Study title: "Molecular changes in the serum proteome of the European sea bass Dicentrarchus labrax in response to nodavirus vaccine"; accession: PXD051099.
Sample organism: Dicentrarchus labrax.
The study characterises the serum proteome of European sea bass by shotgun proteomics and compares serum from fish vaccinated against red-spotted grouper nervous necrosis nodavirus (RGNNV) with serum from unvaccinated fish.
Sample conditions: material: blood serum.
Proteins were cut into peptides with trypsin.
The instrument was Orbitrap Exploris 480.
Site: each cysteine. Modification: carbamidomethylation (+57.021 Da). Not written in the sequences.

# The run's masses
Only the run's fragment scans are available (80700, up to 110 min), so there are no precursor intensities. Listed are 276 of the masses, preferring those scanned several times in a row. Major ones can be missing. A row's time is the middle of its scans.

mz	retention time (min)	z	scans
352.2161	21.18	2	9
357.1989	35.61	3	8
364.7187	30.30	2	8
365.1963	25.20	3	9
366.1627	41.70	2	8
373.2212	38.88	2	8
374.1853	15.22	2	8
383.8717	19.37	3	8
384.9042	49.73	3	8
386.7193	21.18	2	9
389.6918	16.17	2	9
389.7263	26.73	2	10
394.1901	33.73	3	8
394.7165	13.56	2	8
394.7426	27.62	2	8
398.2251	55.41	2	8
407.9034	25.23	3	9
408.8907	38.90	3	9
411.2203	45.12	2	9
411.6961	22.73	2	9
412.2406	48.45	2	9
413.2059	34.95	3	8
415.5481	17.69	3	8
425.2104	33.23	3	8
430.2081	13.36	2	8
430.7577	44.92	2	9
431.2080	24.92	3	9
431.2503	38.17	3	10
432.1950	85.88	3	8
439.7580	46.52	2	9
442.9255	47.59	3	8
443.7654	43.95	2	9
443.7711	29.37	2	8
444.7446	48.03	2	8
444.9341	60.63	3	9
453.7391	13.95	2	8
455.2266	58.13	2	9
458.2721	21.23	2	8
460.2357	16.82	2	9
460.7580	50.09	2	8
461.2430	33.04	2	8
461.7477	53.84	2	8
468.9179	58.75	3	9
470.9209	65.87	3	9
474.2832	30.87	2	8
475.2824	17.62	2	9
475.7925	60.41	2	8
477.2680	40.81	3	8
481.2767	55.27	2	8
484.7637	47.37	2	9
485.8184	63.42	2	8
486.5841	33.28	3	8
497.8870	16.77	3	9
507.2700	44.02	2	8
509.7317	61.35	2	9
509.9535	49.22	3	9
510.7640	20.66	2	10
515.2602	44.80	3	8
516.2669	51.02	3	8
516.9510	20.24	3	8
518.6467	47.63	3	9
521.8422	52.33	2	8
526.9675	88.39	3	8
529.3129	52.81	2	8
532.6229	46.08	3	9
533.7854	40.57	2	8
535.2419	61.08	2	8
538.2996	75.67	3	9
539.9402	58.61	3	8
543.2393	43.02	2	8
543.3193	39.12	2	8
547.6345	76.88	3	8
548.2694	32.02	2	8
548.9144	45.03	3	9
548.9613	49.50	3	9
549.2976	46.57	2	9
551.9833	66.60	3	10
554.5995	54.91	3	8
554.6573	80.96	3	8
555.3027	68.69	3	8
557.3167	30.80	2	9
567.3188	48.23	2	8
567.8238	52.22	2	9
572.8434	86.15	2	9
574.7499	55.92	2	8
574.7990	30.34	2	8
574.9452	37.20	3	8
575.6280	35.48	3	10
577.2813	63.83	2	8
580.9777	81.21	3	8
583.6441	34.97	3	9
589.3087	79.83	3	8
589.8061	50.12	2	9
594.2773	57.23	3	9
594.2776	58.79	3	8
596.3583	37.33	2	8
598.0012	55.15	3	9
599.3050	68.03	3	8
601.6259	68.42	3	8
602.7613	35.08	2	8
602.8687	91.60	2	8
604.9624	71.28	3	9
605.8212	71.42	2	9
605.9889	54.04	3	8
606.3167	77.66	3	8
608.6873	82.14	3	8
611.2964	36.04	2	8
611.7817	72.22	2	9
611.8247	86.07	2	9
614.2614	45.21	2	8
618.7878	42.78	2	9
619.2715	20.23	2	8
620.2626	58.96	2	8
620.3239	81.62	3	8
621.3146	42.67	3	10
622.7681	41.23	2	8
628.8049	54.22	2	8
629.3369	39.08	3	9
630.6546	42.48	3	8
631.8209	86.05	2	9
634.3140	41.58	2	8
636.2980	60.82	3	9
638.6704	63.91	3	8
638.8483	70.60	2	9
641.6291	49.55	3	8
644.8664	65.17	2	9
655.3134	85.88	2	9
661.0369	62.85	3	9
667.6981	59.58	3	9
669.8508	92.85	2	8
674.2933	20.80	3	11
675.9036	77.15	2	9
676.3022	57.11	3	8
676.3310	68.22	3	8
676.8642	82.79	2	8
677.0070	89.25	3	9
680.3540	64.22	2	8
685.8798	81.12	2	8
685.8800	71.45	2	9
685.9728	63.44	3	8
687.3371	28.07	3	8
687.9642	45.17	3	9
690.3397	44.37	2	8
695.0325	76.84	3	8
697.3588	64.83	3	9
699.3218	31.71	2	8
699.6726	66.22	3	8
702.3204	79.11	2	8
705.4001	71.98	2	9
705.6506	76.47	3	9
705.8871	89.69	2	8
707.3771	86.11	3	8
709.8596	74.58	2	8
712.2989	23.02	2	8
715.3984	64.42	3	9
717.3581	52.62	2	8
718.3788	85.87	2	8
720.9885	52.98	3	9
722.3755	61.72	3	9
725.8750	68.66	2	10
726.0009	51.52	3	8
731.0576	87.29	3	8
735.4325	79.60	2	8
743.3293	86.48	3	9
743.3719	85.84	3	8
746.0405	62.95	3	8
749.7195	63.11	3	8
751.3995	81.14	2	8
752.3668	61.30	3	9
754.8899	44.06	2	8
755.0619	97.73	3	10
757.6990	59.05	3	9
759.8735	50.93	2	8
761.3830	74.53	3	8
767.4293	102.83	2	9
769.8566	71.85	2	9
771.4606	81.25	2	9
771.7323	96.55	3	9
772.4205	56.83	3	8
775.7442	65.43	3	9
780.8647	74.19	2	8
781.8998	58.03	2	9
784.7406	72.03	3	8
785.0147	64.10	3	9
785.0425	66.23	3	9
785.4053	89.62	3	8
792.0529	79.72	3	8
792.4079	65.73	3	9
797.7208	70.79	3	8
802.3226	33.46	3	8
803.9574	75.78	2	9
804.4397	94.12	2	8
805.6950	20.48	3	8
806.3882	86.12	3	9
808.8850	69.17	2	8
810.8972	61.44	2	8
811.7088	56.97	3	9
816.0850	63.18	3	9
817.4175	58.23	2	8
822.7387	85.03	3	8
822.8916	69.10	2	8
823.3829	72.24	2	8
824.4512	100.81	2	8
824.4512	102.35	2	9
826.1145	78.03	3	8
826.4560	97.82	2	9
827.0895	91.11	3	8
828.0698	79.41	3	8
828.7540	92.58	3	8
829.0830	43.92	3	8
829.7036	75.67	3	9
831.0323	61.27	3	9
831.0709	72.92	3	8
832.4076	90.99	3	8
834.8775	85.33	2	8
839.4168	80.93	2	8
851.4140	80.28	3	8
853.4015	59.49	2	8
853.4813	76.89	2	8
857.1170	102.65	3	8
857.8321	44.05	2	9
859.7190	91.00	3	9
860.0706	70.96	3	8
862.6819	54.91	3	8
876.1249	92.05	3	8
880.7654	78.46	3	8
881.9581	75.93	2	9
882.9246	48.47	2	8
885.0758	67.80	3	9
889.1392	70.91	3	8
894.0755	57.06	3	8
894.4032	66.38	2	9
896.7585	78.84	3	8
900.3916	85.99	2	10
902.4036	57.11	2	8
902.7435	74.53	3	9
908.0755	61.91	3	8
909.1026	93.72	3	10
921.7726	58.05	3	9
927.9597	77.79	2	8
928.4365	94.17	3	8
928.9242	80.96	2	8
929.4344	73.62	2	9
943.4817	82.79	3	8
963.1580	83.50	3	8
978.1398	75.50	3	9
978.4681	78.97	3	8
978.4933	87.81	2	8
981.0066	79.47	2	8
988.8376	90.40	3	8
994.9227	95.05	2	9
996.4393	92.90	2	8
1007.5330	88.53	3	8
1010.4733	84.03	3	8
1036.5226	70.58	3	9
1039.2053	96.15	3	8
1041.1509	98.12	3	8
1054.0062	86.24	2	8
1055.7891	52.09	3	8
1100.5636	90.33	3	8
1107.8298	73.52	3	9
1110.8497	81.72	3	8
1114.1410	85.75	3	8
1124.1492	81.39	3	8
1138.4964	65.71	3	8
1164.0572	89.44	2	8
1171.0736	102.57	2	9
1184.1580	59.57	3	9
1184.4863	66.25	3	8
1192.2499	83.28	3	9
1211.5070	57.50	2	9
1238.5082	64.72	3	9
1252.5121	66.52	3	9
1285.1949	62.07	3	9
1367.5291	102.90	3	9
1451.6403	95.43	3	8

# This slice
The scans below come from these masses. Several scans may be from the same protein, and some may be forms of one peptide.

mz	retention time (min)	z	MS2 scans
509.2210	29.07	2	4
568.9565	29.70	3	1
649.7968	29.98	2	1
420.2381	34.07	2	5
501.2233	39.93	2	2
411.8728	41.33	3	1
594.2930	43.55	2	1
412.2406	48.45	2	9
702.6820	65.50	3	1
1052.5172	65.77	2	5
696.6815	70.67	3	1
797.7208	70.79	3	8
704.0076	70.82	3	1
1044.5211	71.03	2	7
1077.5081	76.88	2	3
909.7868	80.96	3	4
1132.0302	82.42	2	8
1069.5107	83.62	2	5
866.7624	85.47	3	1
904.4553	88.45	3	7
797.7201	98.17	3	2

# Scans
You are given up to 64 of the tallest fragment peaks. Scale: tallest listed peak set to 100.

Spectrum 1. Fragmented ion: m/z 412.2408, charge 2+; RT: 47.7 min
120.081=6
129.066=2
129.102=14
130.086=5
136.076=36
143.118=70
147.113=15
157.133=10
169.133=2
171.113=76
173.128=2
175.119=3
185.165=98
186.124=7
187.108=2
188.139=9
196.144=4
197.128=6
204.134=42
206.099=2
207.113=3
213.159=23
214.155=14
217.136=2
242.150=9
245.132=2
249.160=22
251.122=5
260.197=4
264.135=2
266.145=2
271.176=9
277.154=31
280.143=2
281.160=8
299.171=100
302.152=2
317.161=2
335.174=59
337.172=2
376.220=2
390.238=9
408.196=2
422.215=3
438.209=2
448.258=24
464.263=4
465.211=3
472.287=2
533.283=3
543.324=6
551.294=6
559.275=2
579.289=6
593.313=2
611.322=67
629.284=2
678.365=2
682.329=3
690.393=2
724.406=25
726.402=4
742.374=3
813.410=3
What each peak is: y1 (147.11), y2 (204.13), y3 (335.17), y4 (448.26), y5 (611.32), y6 (724.41), b2 (213.16), b3 (376.22), y1-H2O (129.10), y1-NH3 (130.09), y2-H2O (186.12), y2-NH3 (187.11), y3-H2O (317.16), a2 (185.17), internal-LM-CO (217.14), internal-LM (245.13), internal-LY-CO (249.16), internal-LY (277.15), internal-LMG (302.15), internal-LYL (390.24), internal-YLM (408.20), imm Y (136.08)
First choice: VLYLMGK 0.99
Protein: Apolipoprotein M (LOC127358085, A0A8P4G5L4)

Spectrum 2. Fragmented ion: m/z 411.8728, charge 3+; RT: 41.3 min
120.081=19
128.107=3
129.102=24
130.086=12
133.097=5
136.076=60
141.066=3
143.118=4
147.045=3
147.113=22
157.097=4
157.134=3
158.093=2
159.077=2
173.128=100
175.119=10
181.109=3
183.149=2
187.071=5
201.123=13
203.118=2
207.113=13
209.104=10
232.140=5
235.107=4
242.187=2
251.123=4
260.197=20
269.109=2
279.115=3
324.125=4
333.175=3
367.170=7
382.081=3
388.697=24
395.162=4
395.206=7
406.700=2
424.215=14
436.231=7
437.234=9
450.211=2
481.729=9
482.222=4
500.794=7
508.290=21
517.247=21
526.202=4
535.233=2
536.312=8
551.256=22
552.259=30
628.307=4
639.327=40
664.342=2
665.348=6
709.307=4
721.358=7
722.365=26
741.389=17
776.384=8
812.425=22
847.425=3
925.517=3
What each peak is: y1 (175.12), y2 (232.14), y3 (395.21), y4 (508.29), y5 (639.33), y6 (776.38), y6(2+) (388.70), y7 (847.43), y7(2+) (424.22), y8(2+) (481.73), y9(2+) (517.25), b2 (201.12), y1-NH3 (158.09), a2 (173.13), internal-AD-CO (159.08), internal-AH-CO (181.11), internal-AD (187.07), internal-AH (209.10), internal-HM (269.11), imm Y (136.08)
First choice: SLADAHMLYGR 0.99
Protein: Apolipoprotein M (LOC127358085, A0A8P4G5L4)

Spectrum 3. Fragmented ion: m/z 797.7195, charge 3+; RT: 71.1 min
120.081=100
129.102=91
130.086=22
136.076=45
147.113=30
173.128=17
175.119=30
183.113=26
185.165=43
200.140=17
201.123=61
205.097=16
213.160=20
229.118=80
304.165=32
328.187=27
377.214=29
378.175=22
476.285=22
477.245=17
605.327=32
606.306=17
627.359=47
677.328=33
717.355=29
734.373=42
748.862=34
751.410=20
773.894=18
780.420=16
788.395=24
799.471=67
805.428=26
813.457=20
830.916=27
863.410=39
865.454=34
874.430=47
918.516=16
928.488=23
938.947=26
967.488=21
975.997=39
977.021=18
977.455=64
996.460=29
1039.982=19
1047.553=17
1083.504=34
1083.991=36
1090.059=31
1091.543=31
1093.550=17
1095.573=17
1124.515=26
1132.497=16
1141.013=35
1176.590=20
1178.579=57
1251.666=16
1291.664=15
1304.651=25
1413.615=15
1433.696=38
What each peak is: y1 (175.12), y3 (377.21), y4 (476.29), y5 (605.33), y6 (734.37), y7 (863.41), y8 (977.46), y9 (1124.52), y12 (1413.62), b6 (751.41), b7 (865.45), imm F (120.08)
First choice: KFFQSLNIDSSFNEEEVTTR 0.99
Protein: Apolipoprotein M (LOC127358085, A0A8P4G5L4)

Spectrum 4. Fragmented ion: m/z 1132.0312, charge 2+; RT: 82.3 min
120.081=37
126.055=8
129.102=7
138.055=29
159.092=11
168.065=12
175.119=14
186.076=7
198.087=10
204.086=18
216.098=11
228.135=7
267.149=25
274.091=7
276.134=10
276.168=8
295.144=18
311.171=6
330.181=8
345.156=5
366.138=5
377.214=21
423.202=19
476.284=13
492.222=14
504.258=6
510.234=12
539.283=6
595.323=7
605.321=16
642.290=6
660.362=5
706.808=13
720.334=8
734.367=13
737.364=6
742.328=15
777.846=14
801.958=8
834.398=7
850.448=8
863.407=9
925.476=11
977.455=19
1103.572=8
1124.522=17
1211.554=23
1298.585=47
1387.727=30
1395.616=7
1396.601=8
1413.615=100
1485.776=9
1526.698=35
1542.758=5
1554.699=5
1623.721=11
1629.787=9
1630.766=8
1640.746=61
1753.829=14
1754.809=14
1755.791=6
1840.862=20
Compared with scan 3, this peptide measures about 128.09 Da lighter. Recurring here: that scan's y3, y4, y5, y6, y7, y8, y9 and y12. Moved by the same mass: that scan's b7 to 737.36 (b6 here).
What each peak is: y1 (175.12), y2 (276.17), y3 (377.21), y4 (476.28), y5 (605.32), y6 (734.37), y7 (863.41), y8 (977.46), y9 (1124.52), y10 (1211.55), y11 (1298.59), y12 (1413.62), y13 (1526.70), y14 (1640.75), y15 (1753.83), y16 (1840.86), b2 (295.14), b3 (423.20), b4 (510.23), b6 (737.36), b7 (850.45), y12-H2O (1395.62), y14-NH3 (1623.72), b4-H2O (492.22), b6-NH3 (720.33), a2 (267.15), internal-QS-H2O (198.09), internal-QS (216.10), internal-LN (228.14), internal-FQ (276.13), imm F (120.08)
First choice: FFQSLNIDSSFNEEEVTTR 0.99
Protein: Apolipoprotein M (LOC127358085, A0A8P4G5L4)

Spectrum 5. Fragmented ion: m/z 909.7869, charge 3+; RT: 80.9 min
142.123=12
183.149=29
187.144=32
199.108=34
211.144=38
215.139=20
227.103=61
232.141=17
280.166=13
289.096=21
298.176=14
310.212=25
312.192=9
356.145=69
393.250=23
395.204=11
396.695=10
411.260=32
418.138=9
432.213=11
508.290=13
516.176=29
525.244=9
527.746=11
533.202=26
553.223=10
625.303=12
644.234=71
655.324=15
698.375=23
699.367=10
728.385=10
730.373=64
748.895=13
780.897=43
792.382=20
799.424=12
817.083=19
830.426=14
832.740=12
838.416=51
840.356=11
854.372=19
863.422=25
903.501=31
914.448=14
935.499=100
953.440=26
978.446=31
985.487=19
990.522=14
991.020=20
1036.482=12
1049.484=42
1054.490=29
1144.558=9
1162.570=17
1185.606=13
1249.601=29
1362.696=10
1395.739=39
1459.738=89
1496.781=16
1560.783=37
Relative to scan 2, this peptide measures about 1493.74 Da heavier. Shared peaks include that scan's y2, y3 and y4.
What each peak is: y2 (232.14), y3 (395.20), y4 (508.29), y5 (655.32), y6 (792.38), y6(2+) (396.70), y7 (863.42), y7(2+) (432.21), y8 (978.45), y9 (1049.48), y9(2+) (525.24), y10 (1162.57), y11 (1249.60), y11(2+) (625.30), y12 (1362.70), y13 (1459.74), y13(2+) (730.37), y14 (1560.78), y14(2+) (780.90), y15(2+) (830.43), y17(2+) (935.50), y22(3+) (838.42), b2 (215.14), b3 (312.19), y6-CH4SO (728.39), y7-CH4SO (799.42), y8-CH4SO (914.45), y9-CH4SO (985.49), y10-H2O (1144.56), y11-CH4SO (1185.61), y13-CH4SO (1395.74), y13-CH4SO(2+) (698.38), y14-CH4SO (1496.78), y14-CH4SO(2+) (748.90), y17-CH4SO(2+) (903.50), y18-H2O(2+) (990.52), y18-NH3(2+) (991.02), b7-H2O (840.36), a2 (187.14), internal-PL-CO (183.15), internal-TP (199.11), internal-PL (211.14), internal-PE (227.10), internal-VTP-H2O (280.17), internal-CQ (289.10), internal-VTP (298.18), internal-PLV (310.21), internal-PEE (356.15), internal-PLVT (411.26), internal-ECQ (418.14), internal-PEEC (516.18), internal-PEECQ (644.23)
First choice: LTPEECQPLVTPLSLADAHM(ox)LYGR 0.99
Protein: Apolipoprotein M (LOC127358085, A0A8P4G5L4)

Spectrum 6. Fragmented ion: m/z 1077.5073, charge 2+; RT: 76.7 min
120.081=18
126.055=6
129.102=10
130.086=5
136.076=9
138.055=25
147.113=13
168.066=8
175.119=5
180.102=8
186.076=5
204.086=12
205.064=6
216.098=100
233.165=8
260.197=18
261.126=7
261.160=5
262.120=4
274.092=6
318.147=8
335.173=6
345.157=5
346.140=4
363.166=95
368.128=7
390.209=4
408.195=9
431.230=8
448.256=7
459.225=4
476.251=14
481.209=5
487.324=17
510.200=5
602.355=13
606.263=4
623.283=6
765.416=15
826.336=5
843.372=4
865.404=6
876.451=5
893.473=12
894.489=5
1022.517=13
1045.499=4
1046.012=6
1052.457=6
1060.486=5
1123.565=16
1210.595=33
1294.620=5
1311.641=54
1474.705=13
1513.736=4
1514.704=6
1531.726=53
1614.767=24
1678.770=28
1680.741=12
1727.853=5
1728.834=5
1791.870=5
What each peak is: y1 (147.11), y2 (260.20), y4 (487.32), y5 (602.36), y6 (765.42), y7 (893.47), y8 (1022.52), y9 (1123.57), y10 (1210.60), y11 (1311.64), y12 (1474.71), y13 (1531.73), y14 (1678.77), b2 (216.10), b3 (363.17), b4 (476.25), b5 (623.28), b7 (843.37), y1-H2O (129.10), y1-NH3 (130.09), y7-NH3 (876.45), y11-NH3 (1294.62), y13-NH3 (1514.70), y14-CH4SO (1614.77), y15-CH4SO (1727.85), b3-H2O (345.16), b3-NH3 (346.14), b4-NH3 (459.23), b5-NH3 (606.26), a3 (335.17), a4 (448.26), internal-M(ox)G (205.06), internal-FI-CO (233.17), internal-IM(ox) (261.13), internal-FI (261.16), internal-NF (262.12), internal-IM(ox)G (318.15), internal-M(ox)GY (368.13), internal-FIM(ox) (408.20), internal-IM(ox)GY (481.21), imm F (120.08), imm Y (136.08)
First choice: TNFIM(ox)GYTSTEQYDNILK 0.99
Protein: Apolipoprotein M (LOC127358085, A0A8P4G5L4)

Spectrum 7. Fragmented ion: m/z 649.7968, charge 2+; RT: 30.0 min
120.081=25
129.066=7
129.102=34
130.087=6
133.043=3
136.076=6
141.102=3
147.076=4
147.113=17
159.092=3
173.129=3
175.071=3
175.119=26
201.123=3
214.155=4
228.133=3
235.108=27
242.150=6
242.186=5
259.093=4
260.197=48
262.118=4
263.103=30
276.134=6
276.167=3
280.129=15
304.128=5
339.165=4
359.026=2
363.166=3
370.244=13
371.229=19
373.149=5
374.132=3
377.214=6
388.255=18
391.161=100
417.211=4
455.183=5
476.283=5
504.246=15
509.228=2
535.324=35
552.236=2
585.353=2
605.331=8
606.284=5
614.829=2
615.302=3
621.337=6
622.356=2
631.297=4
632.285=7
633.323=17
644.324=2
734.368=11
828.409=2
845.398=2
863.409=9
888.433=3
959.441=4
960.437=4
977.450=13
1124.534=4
Against scan 4, this peptide measures about 964.47 Da lighter. Shared peaks include that scan's y2, y3, y4, y5, y6, y7, y8 and y9.
What each peak is: y1 (175.12), y2 (276.17), y3 (377.21), y4 (476.28), y5 (605.33), y6 (734.37), y7 (863.41), y8 (977.45), y9 (1124.53), y10(2+) (606.28), b2 (175.07), y7-H2O (845.40), y8-H2O (959.44), y8-NH3 (960.44), b3-H2O (304.13), a2 (147.08), internal-FNE-H2O (373.15), internal-FNE (391.16), imm F (120.08)
First choice: SSFNEEEVTTR 0.99
Protein: Apolipoprotein M (LOC127358085, A0A8P4G5L4)

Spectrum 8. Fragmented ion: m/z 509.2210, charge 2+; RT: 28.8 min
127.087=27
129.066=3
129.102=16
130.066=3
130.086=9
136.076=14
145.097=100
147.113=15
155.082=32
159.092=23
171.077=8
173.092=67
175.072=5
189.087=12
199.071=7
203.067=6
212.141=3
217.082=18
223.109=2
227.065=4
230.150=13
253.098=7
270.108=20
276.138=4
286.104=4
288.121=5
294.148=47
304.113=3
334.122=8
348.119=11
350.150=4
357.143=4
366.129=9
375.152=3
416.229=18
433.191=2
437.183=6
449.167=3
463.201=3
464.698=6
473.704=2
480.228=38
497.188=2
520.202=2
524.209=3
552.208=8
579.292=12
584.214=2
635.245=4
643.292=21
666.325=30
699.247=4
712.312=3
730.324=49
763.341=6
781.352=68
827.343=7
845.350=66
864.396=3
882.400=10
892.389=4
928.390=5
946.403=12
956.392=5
What each peak is: y1 (147.11), y2 (294.15), y3 (480.23), y4 (643.29), y5 (730.32), y6 (845.35), y7 (946.40), y7(2+) (473.70), b2 (173.09), b3 (288.12), b4 (375.15), y1-H2O (129.10), y1-NH3 (130.09), y2-CH4SO (230.15), y2-H2O (276.14), y3-CH4SO (416.23), y3-NH3 (463.20), y4-CH4SO (579.29), y5-CH4SO (666.33), y5-H2O (712.31), y6-CH4SO (781.35), y6-H2O (827.34), y7-CH4SO (882.40), y7-H2O (928.39), y7-H2O(2+) (464.70), b2-H2O (155.08), b3-H2O (270.11), b4-H2O (357.14), b5-H2O (520.20), a2 (145.10), internal-DS-CO (175.07), internal-TD-CO (189.09), internal-TD-H2O (199.07), internal-DS (203.07), internal-TD (217.08), internal-TDS-H2O (286.10), internal-TDS (304.11), internal-WM(ox) (334.12), internal-DSY-H2O (348.12), internal-YW (350.15), internal-DSY (366.13), internal-SYW (437.18), internal-YWM(ox) (497.19), internal-DSYW (552.21), internal-SYWM(ox) (584.21), imm Y (136.08), imm W (159.09)
First choice: ATDSYWM(ox)K 0.99
Protein: Apolipoprotein M (LOC127358085, A0A8P4G5L4)

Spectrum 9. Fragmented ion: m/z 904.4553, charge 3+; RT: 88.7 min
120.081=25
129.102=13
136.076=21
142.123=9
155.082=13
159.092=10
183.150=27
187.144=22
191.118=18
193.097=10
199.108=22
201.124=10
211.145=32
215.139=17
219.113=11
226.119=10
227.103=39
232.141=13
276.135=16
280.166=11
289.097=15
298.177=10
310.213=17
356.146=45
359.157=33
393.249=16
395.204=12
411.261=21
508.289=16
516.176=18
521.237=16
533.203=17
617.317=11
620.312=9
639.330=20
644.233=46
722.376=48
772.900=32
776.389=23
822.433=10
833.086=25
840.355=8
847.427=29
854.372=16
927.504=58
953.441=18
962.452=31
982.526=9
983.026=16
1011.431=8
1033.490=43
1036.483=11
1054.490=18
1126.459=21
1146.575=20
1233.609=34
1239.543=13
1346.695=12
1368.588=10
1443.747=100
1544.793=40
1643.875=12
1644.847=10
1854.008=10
Against scan 5, the neutral mass is about 15.99 Da lighter. Recurring here: scan 5's b2, y2, y3 and y4. Shifted by that mass: that scan's y5 to 639.33, y6 to 776.39, y7 to 847.43, y8 to 962.45, y9 to 1033.49.
What each peak is: y2 (232.14), y3 (395.20), y4 (508.29), y5 (639.33), y6 (776.39), y7 (847.43), y8 (962.45), y9 (1033.49), y10 (1146.58), y11 (1233.61), y12 (1346.70), y13 (1443.75), y13(2+) (722.38), y14 (1544.79), y14(2+) (772.90), y15 (1643.88), y15(2+) (822.43), y17 (1854.01), y17(2+) (927.50), y22(3+) (833.09), b2 (215.14), y18-H2O(2+) (982.53), y18-NH3(2+) (983.03), b7-H2O (840.36), a2 (187.14), internal-PL-CO (183.15), internal-TP (199.11), internal-VT (201.12), internal-PL (211.15), internal-QP (226.12), internal-PE (227.10), internal-VTP-H2O (280.17), internal-CQ (289.10), internal-VTP (298.18), internal-PLV (310.21), internal-PEE (356.15), internal-PLVT (411.26), internal-PEEC (516.18), internal-PEECQ (644.23), imm Y (136.08)
First choice: LTPEECQPLVTPLSLADAHMLYGR 0.99
Protein: Apolipoprotein M (LOC127358085, A0A8P4G5L4)

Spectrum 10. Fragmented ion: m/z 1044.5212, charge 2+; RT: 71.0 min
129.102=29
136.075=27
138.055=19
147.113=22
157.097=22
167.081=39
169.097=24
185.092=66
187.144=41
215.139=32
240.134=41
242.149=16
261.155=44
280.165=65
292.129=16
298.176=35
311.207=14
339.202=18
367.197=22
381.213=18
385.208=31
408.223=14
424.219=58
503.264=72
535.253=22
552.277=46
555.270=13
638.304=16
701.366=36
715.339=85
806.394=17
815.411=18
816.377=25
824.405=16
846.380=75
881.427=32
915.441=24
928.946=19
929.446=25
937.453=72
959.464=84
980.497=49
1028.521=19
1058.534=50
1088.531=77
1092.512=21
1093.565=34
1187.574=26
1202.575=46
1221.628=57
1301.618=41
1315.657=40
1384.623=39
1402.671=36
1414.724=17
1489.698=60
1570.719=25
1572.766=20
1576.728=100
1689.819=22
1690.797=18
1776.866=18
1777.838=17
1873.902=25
What each peak is: y1 (147.11), y2 (261.16), y3 (424.22), y4 (552.28), y5 (715.34), y6 (846.38), y7 (959.46), y8 (1058.53), y9 (1187.57), y10 (1301.62), y11 (1402.67), y12 (1489.70), y13 (1576.73), y14 (1689.82), y16 (1873.90), y16(2+) (937.45), b2 (215.14), y1-H2O (129.10), y4-NH3 (535.25), y16-NH3(2+) (928.95), b4-H2O (381.21), a2 (187.14), internal-PS-CO (157.10), internal-PS-H2O (167.08), internal-PS (185.09), internal-PSL-H2O (280.17), internal-YQ (292.13), internal-PSL (298.18), internal-PSLS (385.21), imm Y (136.08)
First choice: ITPSLSSTNEVLMYQYNK 0.99
Protein: Apolipoprotein M (LOC127358085, A0A8P4G5L4)
Likely co-fragmented peptide: IHQQMSVGVLQPAAVSVYEYNNPTPCVK, 3+, precursor 1043.85. Ions: y4 (503.26), b5 (638.30), y6 (701.37), y7 (815.41), b7 (824.41), b8 (881.43), y8 (929.45), b9 (980.50), y9 (1092.51), y11 (1384.62), y13 (1570.72)

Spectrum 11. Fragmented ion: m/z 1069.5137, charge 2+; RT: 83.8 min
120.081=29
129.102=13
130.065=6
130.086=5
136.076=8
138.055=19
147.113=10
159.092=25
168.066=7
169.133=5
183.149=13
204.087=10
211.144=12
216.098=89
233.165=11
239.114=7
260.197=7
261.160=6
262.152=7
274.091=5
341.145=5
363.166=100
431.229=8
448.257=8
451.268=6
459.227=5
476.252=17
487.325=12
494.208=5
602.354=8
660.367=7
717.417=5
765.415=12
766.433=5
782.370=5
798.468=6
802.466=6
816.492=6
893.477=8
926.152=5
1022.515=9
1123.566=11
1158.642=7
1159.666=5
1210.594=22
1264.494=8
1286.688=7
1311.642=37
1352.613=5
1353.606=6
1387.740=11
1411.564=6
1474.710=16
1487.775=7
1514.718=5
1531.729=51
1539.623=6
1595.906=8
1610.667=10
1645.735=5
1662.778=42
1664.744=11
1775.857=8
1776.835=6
Relative to scan 6, the neutral mass is about 15.99 Da lighter. The peaks in common include that scan's y6, y7, y8, y9, y10, y11, y12 and y13. Moved by the same mass: scan 6's y14 to 1662.78.
What each peak is: y1 (147.11), y2 (260.20), y4 (487.33), y5 (602.35), y6 (765.42), y7 (893.48), y8 (1022.52), y9 (1123.57), y10 (1210.59), y11 (1311.64), y12 (1474.71), y13 (1531.73), y14 (1662.78), y15 (1775.86), b2 (216.10), b3 (363.17), b4 (476.25), y1-H2O (129.10), y1-NH3 (130.09), y13-NH3 (1514.72), y14-NH3 (1645.74), b4-NH3 (459.23), a4 (448.26), internal-FI-CO (233.17), internal-FI (261.16), imm F (120.08), imm Y (136.08)
First choice: TNFIMGYTSTEQYDNILK 0.99
Protein: Apolipoprotein M (LOC127358085, A0A8P4G5L4)
Likely co-fragmented peptide: TSSEAFHSCEQFQAPLVQNEVVQTLEVK, 3+, precursor 1069.19. Ions: y6 (717.42), y10 (1158.64), b11 (1264.49), y11 (1286.69), b12 (1411.56), b13 (1539.62), y14 (1595.91)

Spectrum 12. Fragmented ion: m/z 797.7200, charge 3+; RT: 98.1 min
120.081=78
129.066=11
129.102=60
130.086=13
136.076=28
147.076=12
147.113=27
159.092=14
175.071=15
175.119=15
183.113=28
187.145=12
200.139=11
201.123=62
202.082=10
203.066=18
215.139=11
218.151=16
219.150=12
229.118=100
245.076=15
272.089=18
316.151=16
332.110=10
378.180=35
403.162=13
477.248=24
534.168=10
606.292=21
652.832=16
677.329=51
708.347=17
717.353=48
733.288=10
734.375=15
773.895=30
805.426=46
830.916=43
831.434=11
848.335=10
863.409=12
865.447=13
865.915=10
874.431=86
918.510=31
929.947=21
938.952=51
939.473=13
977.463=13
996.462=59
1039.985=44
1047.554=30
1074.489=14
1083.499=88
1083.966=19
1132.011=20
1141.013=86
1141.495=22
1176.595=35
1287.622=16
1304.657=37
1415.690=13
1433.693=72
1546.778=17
Same precursor as scan 3, but 27 min later. Recurring here: that scan's b7, y1, y6, y7 and y8.
What each peak is: y1 (175.12), y6 (734.38), y7 (863.41), y8 (977.46), y10(2+) (606.29), y19(2+) (1132.01), b7 (865.45), y6-NH3 (717.35), imm F (120.08)
First choice: KFFQSLNIDSSFNEEEVTTR 0.90
Protein: Apolipoprotein M (LOC127358085, A0A8P4G5L4)

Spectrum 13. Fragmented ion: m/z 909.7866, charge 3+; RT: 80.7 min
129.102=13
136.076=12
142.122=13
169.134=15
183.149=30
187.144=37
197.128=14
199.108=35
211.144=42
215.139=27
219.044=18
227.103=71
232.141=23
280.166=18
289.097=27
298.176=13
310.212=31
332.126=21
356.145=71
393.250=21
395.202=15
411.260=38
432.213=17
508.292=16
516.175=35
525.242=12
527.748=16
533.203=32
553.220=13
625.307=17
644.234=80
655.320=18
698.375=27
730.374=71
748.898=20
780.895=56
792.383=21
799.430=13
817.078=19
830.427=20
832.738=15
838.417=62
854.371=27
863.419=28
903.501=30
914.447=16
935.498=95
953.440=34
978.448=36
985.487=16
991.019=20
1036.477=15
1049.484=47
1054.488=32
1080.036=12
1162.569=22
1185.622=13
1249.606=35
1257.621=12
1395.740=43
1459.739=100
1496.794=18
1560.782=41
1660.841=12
The same precursor as scan 5 and at about the same time. Shared peaks include that scan's y11, y11(2+), y13, y13(2+), y14, y14(2+), y15(2+) and y17(2+).
What each peak is: y2 (232.14), y3 (395.20), y4 (508.29), y5 (655.32), y6 (792.38), y7 (863.42), y7(2+) (432.21), y8 (978.45), y9 (1049.48), y9(2+) (525.24), y10 (1162.57), y11 (1249.61), y11(2+) (625.31), y13 (1459.74), y13(2+) (730.37), y14 (1560.78), y14(2+) (780.90), y15(2+) (830.43), y17(2+) (935.50), b2 (215.14), y8-CH4SO (914.45), y9-CH4SO (985.49), y13-CH4SO (1395.74), y13-CH4SO(2+) (698.38), y14-CH4SO (1496.79), y14-CH4SO(2+) (748.90), y17-CH4SO(2+) (903.50), y18-NH3(2+) (991.02), b2-H2O (197.13), a2 (187.14), internal-PL-CO (183.15), internal-TP (199.11), internal-PL (211.14), internal-PE (227.10), internal-VTP-H2O (280.17), internal-CQ (289.10), internal-VTP (298.18), internal-PLV (310.21), internal-PEE (356.15), internal-PLVT (411.26), internal-PEEC (516.18), internal-PEECQ (644.23), imm Y (136.08)
First choice: LTPEECQPLVTPLSLADAHM(ox)LYGR 0.98
Protein: Apolipoprotein M (LOC127358085, A0A8P4G5L4)

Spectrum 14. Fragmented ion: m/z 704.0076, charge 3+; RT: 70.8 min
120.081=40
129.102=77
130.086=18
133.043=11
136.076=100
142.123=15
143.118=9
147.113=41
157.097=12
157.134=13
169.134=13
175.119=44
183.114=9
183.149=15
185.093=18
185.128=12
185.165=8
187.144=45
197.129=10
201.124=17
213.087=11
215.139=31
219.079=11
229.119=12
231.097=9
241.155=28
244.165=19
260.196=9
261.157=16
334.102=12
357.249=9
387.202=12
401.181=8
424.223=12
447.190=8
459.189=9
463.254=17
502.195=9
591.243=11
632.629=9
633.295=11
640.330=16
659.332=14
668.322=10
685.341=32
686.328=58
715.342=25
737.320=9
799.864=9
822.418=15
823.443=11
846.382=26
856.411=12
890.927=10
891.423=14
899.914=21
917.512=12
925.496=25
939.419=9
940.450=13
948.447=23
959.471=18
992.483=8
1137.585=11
Against scan 10, this peptide measures about 21.97 Da heavier. Shared peaks include scan 10's b2, y1, y2, y3, y5, y6 and y7. Moved by the same mass, divided by the ion's charge: scan 10's y16(2+) to 948.45.
What each peak is: y1 (147.11), y2 (261.16), y3 (424.22), y5 (715.34), y6 (846.38), y7 (959.47), y13(2+) (799.86), y14(2+) (856.41), y15(2+) (899.91), y16(2+) (948.45), y16(3+) (632.63), b2 (215.14), y1-H2O (129.10), y1-NH3 (130.09), b2-H2O (197.13), a2 (187.14), imm Y (136.08)
First choice: ITPSLSSTNEVLMYQYNK + a sodium ion in place of a proton (+21.982 Da) (site open) 0.90
Protein: Apolipoprotein M (LOC127358085, A0A8P4G5L4)

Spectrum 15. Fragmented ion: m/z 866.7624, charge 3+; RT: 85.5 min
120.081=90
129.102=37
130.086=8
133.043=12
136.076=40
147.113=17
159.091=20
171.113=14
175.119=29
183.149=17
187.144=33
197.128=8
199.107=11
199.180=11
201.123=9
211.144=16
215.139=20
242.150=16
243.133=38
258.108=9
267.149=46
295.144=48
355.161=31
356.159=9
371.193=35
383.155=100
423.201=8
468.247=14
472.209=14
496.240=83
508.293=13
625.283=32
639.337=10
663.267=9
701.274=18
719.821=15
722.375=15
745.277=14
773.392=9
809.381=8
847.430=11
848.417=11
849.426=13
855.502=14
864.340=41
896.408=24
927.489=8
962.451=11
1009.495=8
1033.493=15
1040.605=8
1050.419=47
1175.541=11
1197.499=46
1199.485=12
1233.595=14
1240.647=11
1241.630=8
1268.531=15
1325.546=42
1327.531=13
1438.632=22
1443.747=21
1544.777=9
Against scan 9, this peptide measures about 113.08 Da lighter. Recurring here: scan 9's y7, y8, y9, y11, y13, y13(2+), y14 and y17(2+).
What each peak is: y1 (175.12), y4 (508.29), y5 (639.34), y7 (847.43), y8 (962.45), y9 (1033.49), y11 (1233.60), y13 (1443.75), y13(2+) (722.38), y14 (1544.78), y17(2+) (927.49), b2 (199.11), b6 (745.28), b21-NH3(2+) (1175.54), a2 (171.11), imm C(cam) (133.04), imm Y (136.08)
First choice: TPEECQPLVTPLSLADAHMLYGR 0.99
Protein: Apolipoprotein M (LOC127358085, A0A8P4G5L4)

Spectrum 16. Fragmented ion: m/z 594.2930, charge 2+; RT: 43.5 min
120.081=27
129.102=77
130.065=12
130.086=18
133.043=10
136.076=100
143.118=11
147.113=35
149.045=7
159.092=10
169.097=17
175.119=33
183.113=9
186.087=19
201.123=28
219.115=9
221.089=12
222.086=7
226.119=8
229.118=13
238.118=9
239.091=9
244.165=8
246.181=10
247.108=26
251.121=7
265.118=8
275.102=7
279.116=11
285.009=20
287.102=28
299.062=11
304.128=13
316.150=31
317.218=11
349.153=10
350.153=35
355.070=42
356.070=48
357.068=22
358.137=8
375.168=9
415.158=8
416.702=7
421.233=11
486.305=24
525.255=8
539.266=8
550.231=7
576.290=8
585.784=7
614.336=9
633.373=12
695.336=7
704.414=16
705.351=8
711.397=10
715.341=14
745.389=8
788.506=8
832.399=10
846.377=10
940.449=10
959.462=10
Relative to scan 10, this peptide measures about 900.46 Da lighter. The peaks in common include that scan's y1, y5, y6 and y7.
What each peak is: y1 (147.11), y5 (715.34), y6 (846.38), y7 (959.46), b2 (229.12), y1-H2O (129.10), y1-NH3 (130.09), a2 (201.12), precursor-NH3(2+) (585.78), imm Y (136.08)
First choice: EVLMYQYNK 0.70; alternatively none of these 0.30
Protein: Apolipoprotein M (LOC127358085, A0A8P4G5L4), if the peptide is right

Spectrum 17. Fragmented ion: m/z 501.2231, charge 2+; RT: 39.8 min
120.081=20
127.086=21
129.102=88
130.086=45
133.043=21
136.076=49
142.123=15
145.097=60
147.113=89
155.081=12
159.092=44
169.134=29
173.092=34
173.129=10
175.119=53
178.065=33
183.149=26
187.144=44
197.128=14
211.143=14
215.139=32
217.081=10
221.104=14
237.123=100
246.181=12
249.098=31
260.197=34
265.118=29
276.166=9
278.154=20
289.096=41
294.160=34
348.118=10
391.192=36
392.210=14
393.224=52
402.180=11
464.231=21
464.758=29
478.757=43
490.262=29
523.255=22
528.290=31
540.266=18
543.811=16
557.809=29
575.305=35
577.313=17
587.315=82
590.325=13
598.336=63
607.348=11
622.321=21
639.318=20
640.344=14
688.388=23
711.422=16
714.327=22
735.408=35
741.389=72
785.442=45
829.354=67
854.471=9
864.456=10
Against scan 8, this peptide measures about 16.00 Da lighter. The peaks in common include that scan's b2 and y1. Moved by the same mass: scan 8's y2 to 278.15, y3 to 464.23, y5 to 714.33, y6 to 829.35.
What each peak is: y1 (147.11), y2 (278.15), y3 (464.23), y5 (714.33), y6 (829.35), b2 (173.09), y1-H2O (129.10), y1-NH3 (130.09), b2-H2O (155.08), a2 (145.10), imm Y (136.08), imm W (159.09)
First choice: ATDSYWMK 0.99
Protein: Apolipoprotein M (LOC127358085, A0A8P4G5L4)

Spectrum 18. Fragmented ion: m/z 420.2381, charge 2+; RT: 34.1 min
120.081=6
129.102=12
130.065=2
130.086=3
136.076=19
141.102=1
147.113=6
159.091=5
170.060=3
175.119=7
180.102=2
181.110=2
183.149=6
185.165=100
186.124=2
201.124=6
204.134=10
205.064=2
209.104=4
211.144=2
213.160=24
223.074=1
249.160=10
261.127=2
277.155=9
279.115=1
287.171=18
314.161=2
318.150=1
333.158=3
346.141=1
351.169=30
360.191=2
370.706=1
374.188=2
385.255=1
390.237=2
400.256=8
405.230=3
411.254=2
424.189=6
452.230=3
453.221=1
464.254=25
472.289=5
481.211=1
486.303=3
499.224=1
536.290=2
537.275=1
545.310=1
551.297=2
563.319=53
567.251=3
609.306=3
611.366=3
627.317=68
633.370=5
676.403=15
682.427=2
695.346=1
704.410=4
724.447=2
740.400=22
Against scan 1, the neutral mass is about 15.99 Da heavier. Shared peaks include scan 1's b2, y1 and y2. Shifted by that mass: that scan's y3 to 351.17, y4 to 464.25, y5 to 627.32, y6 to 740.40.
What each peak is: y1 (147.11), y2 (204.13), y3 (351.17), y4 (464.25), y5 (627.32), y5(2+) (314.16), y6 (740.40), y6(2+) (370.71), b2 (213.16), y1-H2O (129.10), y1-NH3 (130.09), y2-H2O (186.12), y3-CH4SO (287.17), y3-H2O (333.16), y4-CH4SO (400.26), y5-CH4SO (563.32), y6-CH4SO (676.40), a2 (185.17), internal-M(ox)G (205.06), internal-LY-CO (249.16), internal-LM(ox) (261.13), internal-LY (277.16), internal-LM(ox)G (318.15), internal-LYL (390.24), internal-YLM(ox) (424.19), internal-YLM(ox)G (481.21), internal-LYLM(ox) (537.28), imm Y (136.08)
First choice: VLYLM(ox)GK 0.99
Protein: Apolipoprotein M (LOC127358085, A0A8P4G5L4)

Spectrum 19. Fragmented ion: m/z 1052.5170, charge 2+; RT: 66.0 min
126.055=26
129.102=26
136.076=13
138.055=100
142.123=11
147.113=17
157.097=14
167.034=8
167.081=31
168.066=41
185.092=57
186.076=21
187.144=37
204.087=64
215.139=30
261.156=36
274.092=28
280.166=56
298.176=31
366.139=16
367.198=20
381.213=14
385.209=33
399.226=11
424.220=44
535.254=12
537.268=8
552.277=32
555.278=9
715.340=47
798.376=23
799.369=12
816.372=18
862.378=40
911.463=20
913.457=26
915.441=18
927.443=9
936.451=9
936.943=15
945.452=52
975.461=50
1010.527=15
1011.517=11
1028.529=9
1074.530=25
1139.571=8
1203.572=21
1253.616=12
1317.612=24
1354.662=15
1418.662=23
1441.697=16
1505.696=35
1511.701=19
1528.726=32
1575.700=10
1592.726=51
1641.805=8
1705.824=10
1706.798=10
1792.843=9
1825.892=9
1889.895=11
Against scan 10, the neutral mass is about 15.99 Da heavier. Recurring here: that scan's b2, y1, y2, y3, y4 and y5. Shifted by that mass: scan 10's y6 to 862.38, y7 to 975.46, y8 to 1074.53, y9 to 1203.57, y10 to 1317.61.
What each peak is: y1 (147.11), y2 (261.16), y3 (424.22), y4 (552.28), y5 (715.34), y6 (862.38), y7 (975.46), y8 (1074.53), y9 (1203.57), y10 (1317.61), y11 (1418.66), y12 (1505.70), y13 (1592.73), y14 (1705.82), y15 (1792.84), y16 (1889.90), y16(2+) (945.45), b2 (215.14), b4 (399.23), y1-H2O (129.10), y4-NH3 (535.25), y6-CH4SO (798.38), y7-CH4SO (911.46), y8-CH4SO (1010.53), y9-CH4SO (1139.57), y10-CH4SO (1253.62), y11-CH4SO (1354.66), y12-CH4SO (1441.70), y13-CH4SO (1528.73), y13-NH3 (1575.70), y14-CH4SO (1641.81), y16-CH4SO (1825.89), y16-CH4SO(2+) (913.46), y16-H2O(2+) (936.45), y16-NH3(2+) (936.94), b4-H2O (381.21), a2 (187.14), internal-PS-CO (157.10), internal-PS-H2O (167.08), internal-PS (185.09), internal-PSL-H2O (280.17), internal-PSL (298.18), internal-PSLS (385.21), imm Y (136.08)
First choice: ITPSLSSTNEVLM(ox)YQYNK 0.99
Protein: Apolipoprotein M (LOC127358085, A0A8P4G5L4)

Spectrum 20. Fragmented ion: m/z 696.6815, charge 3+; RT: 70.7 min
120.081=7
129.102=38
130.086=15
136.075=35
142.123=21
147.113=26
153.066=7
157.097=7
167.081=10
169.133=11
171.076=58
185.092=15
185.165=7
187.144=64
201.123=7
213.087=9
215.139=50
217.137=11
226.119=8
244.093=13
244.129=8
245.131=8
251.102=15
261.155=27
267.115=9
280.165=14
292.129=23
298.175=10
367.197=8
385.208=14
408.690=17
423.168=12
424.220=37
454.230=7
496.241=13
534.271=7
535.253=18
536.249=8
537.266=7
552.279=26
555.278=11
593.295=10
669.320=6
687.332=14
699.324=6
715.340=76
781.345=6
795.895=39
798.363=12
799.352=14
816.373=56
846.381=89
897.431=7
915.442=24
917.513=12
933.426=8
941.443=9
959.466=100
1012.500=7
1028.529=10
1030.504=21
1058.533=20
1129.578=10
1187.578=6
The same neutral mass as scan 10, at another charge and at about the same time. Shared peaks include that scan's y2, y3, y4, y5, y6, y7, y8 and y9.
What each peak is: y1 (147.11), y2 (261.16), y3 (424.22), y4 (552.28), y5 (715.34), y6 (846.38), y7 (959.47), y8 (1058.53), y9 (1187.58), b2 (215.14), b10 (1030.50), b11 (1129.58), y1-H2O (129.10), y1-NH3 (130.09), y2-NH3 (244.13), y4-H2O (534.27), y4-NH3 (535.25), b10-H2O (1012.50), a2 (187.14), internal-PS-CO (157.10), internal-PS-H2O (167.08), internal-PS (185.09), internal-SL (201.12), internal-LM-CO (217.14), internal-NE (244.09), internal-LM (245.13), internal-PSL-H2O (280.17), internal-YQ (292.13), internal-PSL (298.18), internal-PSLS (385.21), internal-MYQ (423.17), imm Y (136.08)
First choice: ITPSLSSTNEVLMYQYNK 0.99
Protein: Apolipoprotein M (LOC127358085, A0A8P4G5L4)

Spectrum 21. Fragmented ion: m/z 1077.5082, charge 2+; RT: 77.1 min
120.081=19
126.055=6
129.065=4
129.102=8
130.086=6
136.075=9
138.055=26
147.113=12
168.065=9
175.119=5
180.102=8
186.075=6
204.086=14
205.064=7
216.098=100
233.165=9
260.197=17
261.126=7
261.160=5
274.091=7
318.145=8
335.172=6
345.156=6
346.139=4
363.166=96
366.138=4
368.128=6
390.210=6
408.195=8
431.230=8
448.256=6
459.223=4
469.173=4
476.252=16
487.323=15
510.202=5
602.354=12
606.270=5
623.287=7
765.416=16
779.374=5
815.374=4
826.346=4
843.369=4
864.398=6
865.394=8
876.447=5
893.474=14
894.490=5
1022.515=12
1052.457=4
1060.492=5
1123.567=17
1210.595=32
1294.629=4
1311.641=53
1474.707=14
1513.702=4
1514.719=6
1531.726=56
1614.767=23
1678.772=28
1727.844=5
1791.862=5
The same precursor as scan 6 and at about the same time. The peaks in common include scan 6's y7, y8, y9, y10, y11, y12, y13 and y14.
What each peak is: y1 (147.11), y2 (260.20), y4 (487.32), y5 (602.35), y6 (765.42), y7 (893.47), y8 (1022.52), y9 (1123.57), y10 (1210.60), y11 (1311.64), y12 (1474.71), y13 (1531.73), y14 (1678.77), y15 (1791.86), b2 (216.10), b3 (363.17), b4 (476.25), b5 (623.29), b7 (843.37), y1-H2O (129.10), y1-NH3 (130.09), y7-NH3 (876.45), y11-NH3 (1294.63), y13-H2O (1513.70), y14-CH4SO (1614.77), y15-CH4SO (1727.84), b3-H2O (345.16), b3-NH3 (346.14), b4-NH3 (459.22), b7-CH4SO (779.37), b7-NH3 (826.35), a3 (335.17), a4 (448.26), a7 (815.37), internal-M(ox)G (205.06), internal-FI-CO (233.17), internal-IM(ox) (261.13), internal-FI (261.16), internal-M(ox)GY (368.13), internal-FIM(ox) (408.20), internal-M(ox)GYT (469.17), imm F (120.08), imm Y (136.08)
First choice: TNFIM(ox)GYTSTEQYDNILK 0.99
Protein: Apolipoprotein M (LOC127358085, A0A8P4G5L4)

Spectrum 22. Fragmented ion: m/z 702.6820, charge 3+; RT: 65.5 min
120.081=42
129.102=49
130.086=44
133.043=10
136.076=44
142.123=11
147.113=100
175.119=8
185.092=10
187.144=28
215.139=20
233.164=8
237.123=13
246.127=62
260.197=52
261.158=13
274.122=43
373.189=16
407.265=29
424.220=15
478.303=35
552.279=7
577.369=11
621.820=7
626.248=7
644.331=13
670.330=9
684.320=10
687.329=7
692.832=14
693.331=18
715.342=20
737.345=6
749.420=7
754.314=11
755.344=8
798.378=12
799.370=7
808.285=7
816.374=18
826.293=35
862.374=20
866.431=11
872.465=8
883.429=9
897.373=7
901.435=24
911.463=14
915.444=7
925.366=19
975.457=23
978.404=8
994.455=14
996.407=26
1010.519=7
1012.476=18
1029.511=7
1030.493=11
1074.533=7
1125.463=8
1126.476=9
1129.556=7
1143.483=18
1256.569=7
What each peak is: y1 (147.11), y2 (261.16), y3 (424.22), y4 (552.28), y5 (715.34), y6 (862.37), y7 (975.46), y8 (1074.53), b2 (215.14), b10 (1030.49), y1-H2O (129.10), y1-NH3 (130.09), y6-CH4SO (798.38), y7-CH4SO (911.46), a2 (187.14), imm Y (136.08)
First choice: ITPSLSSTNEVLM(ox)YQYNK with an M+2 precursor 0.99
Protein: Apolipoprotein M (LOC127358085, A0A8P4G5L4)

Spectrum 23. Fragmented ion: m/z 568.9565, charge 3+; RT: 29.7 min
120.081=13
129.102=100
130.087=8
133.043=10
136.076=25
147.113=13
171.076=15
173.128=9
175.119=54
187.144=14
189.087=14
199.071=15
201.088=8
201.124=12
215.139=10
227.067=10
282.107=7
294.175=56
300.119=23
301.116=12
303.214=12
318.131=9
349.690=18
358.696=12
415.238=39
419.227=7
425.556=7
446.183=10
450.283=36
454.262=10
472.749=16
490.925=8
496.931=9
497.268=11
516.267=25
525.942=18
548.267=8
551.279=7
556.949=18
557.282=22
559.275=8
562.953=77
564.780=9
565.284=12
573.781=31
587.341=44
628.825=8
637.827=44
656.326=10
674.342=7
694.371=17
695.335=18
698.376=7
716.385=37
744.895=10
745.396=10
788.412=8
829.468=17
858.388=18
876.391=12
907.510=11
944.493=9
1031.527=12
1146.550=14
What each peak is: y1 (175.12), y2 (303.21), y3 (450.28), y4 (587.34), y4(2+) (294.18), y5 (716.39), y5(2+) (358.70), y6 (829.47), y6(2+) (415.24), y7 (944.49), y7(2+) (472.75), y8 (1031.53), y8(2+) (516.27), y9 (1146.55), y9(2+) (573.78), y10(2+) (637.83), y11(2+) (694.37), y12(2+) (744.90), y12(3+) (496.93), y13(2+) (788.41), y13(3+) (525.94), b3 (318.13), b6 (674.34), b8 (876.39), y5-H2O (698.38), y5-H2O(2+) (349.69), y9-H2O(2+) (564.78), y10-H2O(2+) (628.83), b2-H2O (199.07), b3-H2O (300.12), b6-H2O (656.33), b8-H2O (858.39), a2 (189.09), precursor-H2O(3+) (562.95), internal-TL-CO (187.14), internal-TL (215.14), imm F (120.08), y12(3+) M+1 (497.27), y9-H2O(2+) M+1 (565.28), y12(2+) M+1 (745.40)
First choice: ESTLKDSDLEHFKR 0.99
Protein: Apolipoprotein M (LOC127358085, A0A8P4G5L4)

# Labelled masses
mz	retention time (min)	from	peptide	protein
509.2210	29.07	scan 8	ATDSYWM(ox)K	Apolipoprotein M (A0A8P4G5L4)
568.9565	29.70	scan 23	ESTLKDSDLEHFKR	Apolipoprotein M (A0A8P4G5L4)
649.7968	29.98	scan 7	SSFNEEEVTTR	Apolipoprotein M (A0A8P4G5L4)
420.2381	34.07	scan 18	VLYLM(ox)GK	Apolipoprotein M (A0A8P4G5L4)
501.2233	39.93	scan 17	ATDSYWMK	Apolipoprotein M (A0A8P4G5L4)
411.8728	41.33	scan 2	SLADAHMLYGR	Apolipoprotein M (A0A8P4G5L4)
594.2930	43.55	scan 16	EVLMYQYNK (uncertain)	Apolipoprotein M (A0A8P4G5L4), if the peptide is right
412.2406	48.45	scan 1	VLYLMGK	Apolipoprotein M (A0A8P4G5L4)
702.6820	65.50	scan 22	ITPSLSSTNEVLM(ox)YQYNK with an M+2 precursor	Apolipoprotein M (A0A8P4G5L4)
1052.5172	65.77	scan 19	ITPSLSSTNEVLM(ox)YQYNK	Apolipoprotein M (A0A8P4G5L4)
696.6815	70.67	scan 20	ITPSLSSTNEVLMYQYNK	Apolipoprotein M (A0A8P4G5L4)
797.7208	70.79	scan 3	KFFQSLNIDSSFNEEEVTTR	Apolipoprotein M (A0A8P4G5L4)
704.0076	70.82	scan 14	ITPSLSSTNEVLMYQYNK and a sodium ion in place of a proton (+21.982 Da), position not fixed by the fragments	Apolipoprotein M (A0A8P4G5L4)
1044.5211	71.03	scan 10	ITPSLSSTNEVLMYQYNK	Apolipoprotein M (A0A8P4G5L4)
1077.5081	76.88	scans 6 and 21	TNFIM(ox)GYTSTEQYDNILK	Apolipoprotein M (A0A8P4G5L4)
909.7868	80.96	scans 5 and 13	LTPEECQPLVTPLSLADAHM(ox)LYGR	Apolipoprotein M (A0A8P4G5L4)
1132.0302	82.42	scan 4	FFQSLNIDSSFNEEEVTTR	Apolipoprotein M (A0A8P4G5L4)
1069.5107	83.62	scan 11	TNFIMGYTSTEQYDNILK	Apolipoprotein M (A0A8P4G5L4)
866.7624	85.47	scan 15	TPEECQPLVTPLSLADAHMLYGR	Apolipoprotein M (A0A8P4G5L4)
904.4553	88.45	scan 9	LTPEECQPLVTPLSLADAHMLYGR	Apolipoprotein M (A0A8P4G5L4)
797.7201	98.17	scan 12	KFFQSLNIDSSFNEEEVTTR	Apolipoprotein M (A0A8P4G5L4)

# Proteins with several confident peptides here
- Scans 1, 2, 3, 4, 5, 6, 7, 8, 9, 10, 11, 12, 13, 14, 15, 17, 18, 19, 20, 21, 22 and 23: 11 peptides of Apolipoprotein M (LOC127358085, A0A8P4G5L4). These scans cover residues 21-88 and 141-181 of its 214 residues. Scan 16 may belong here too.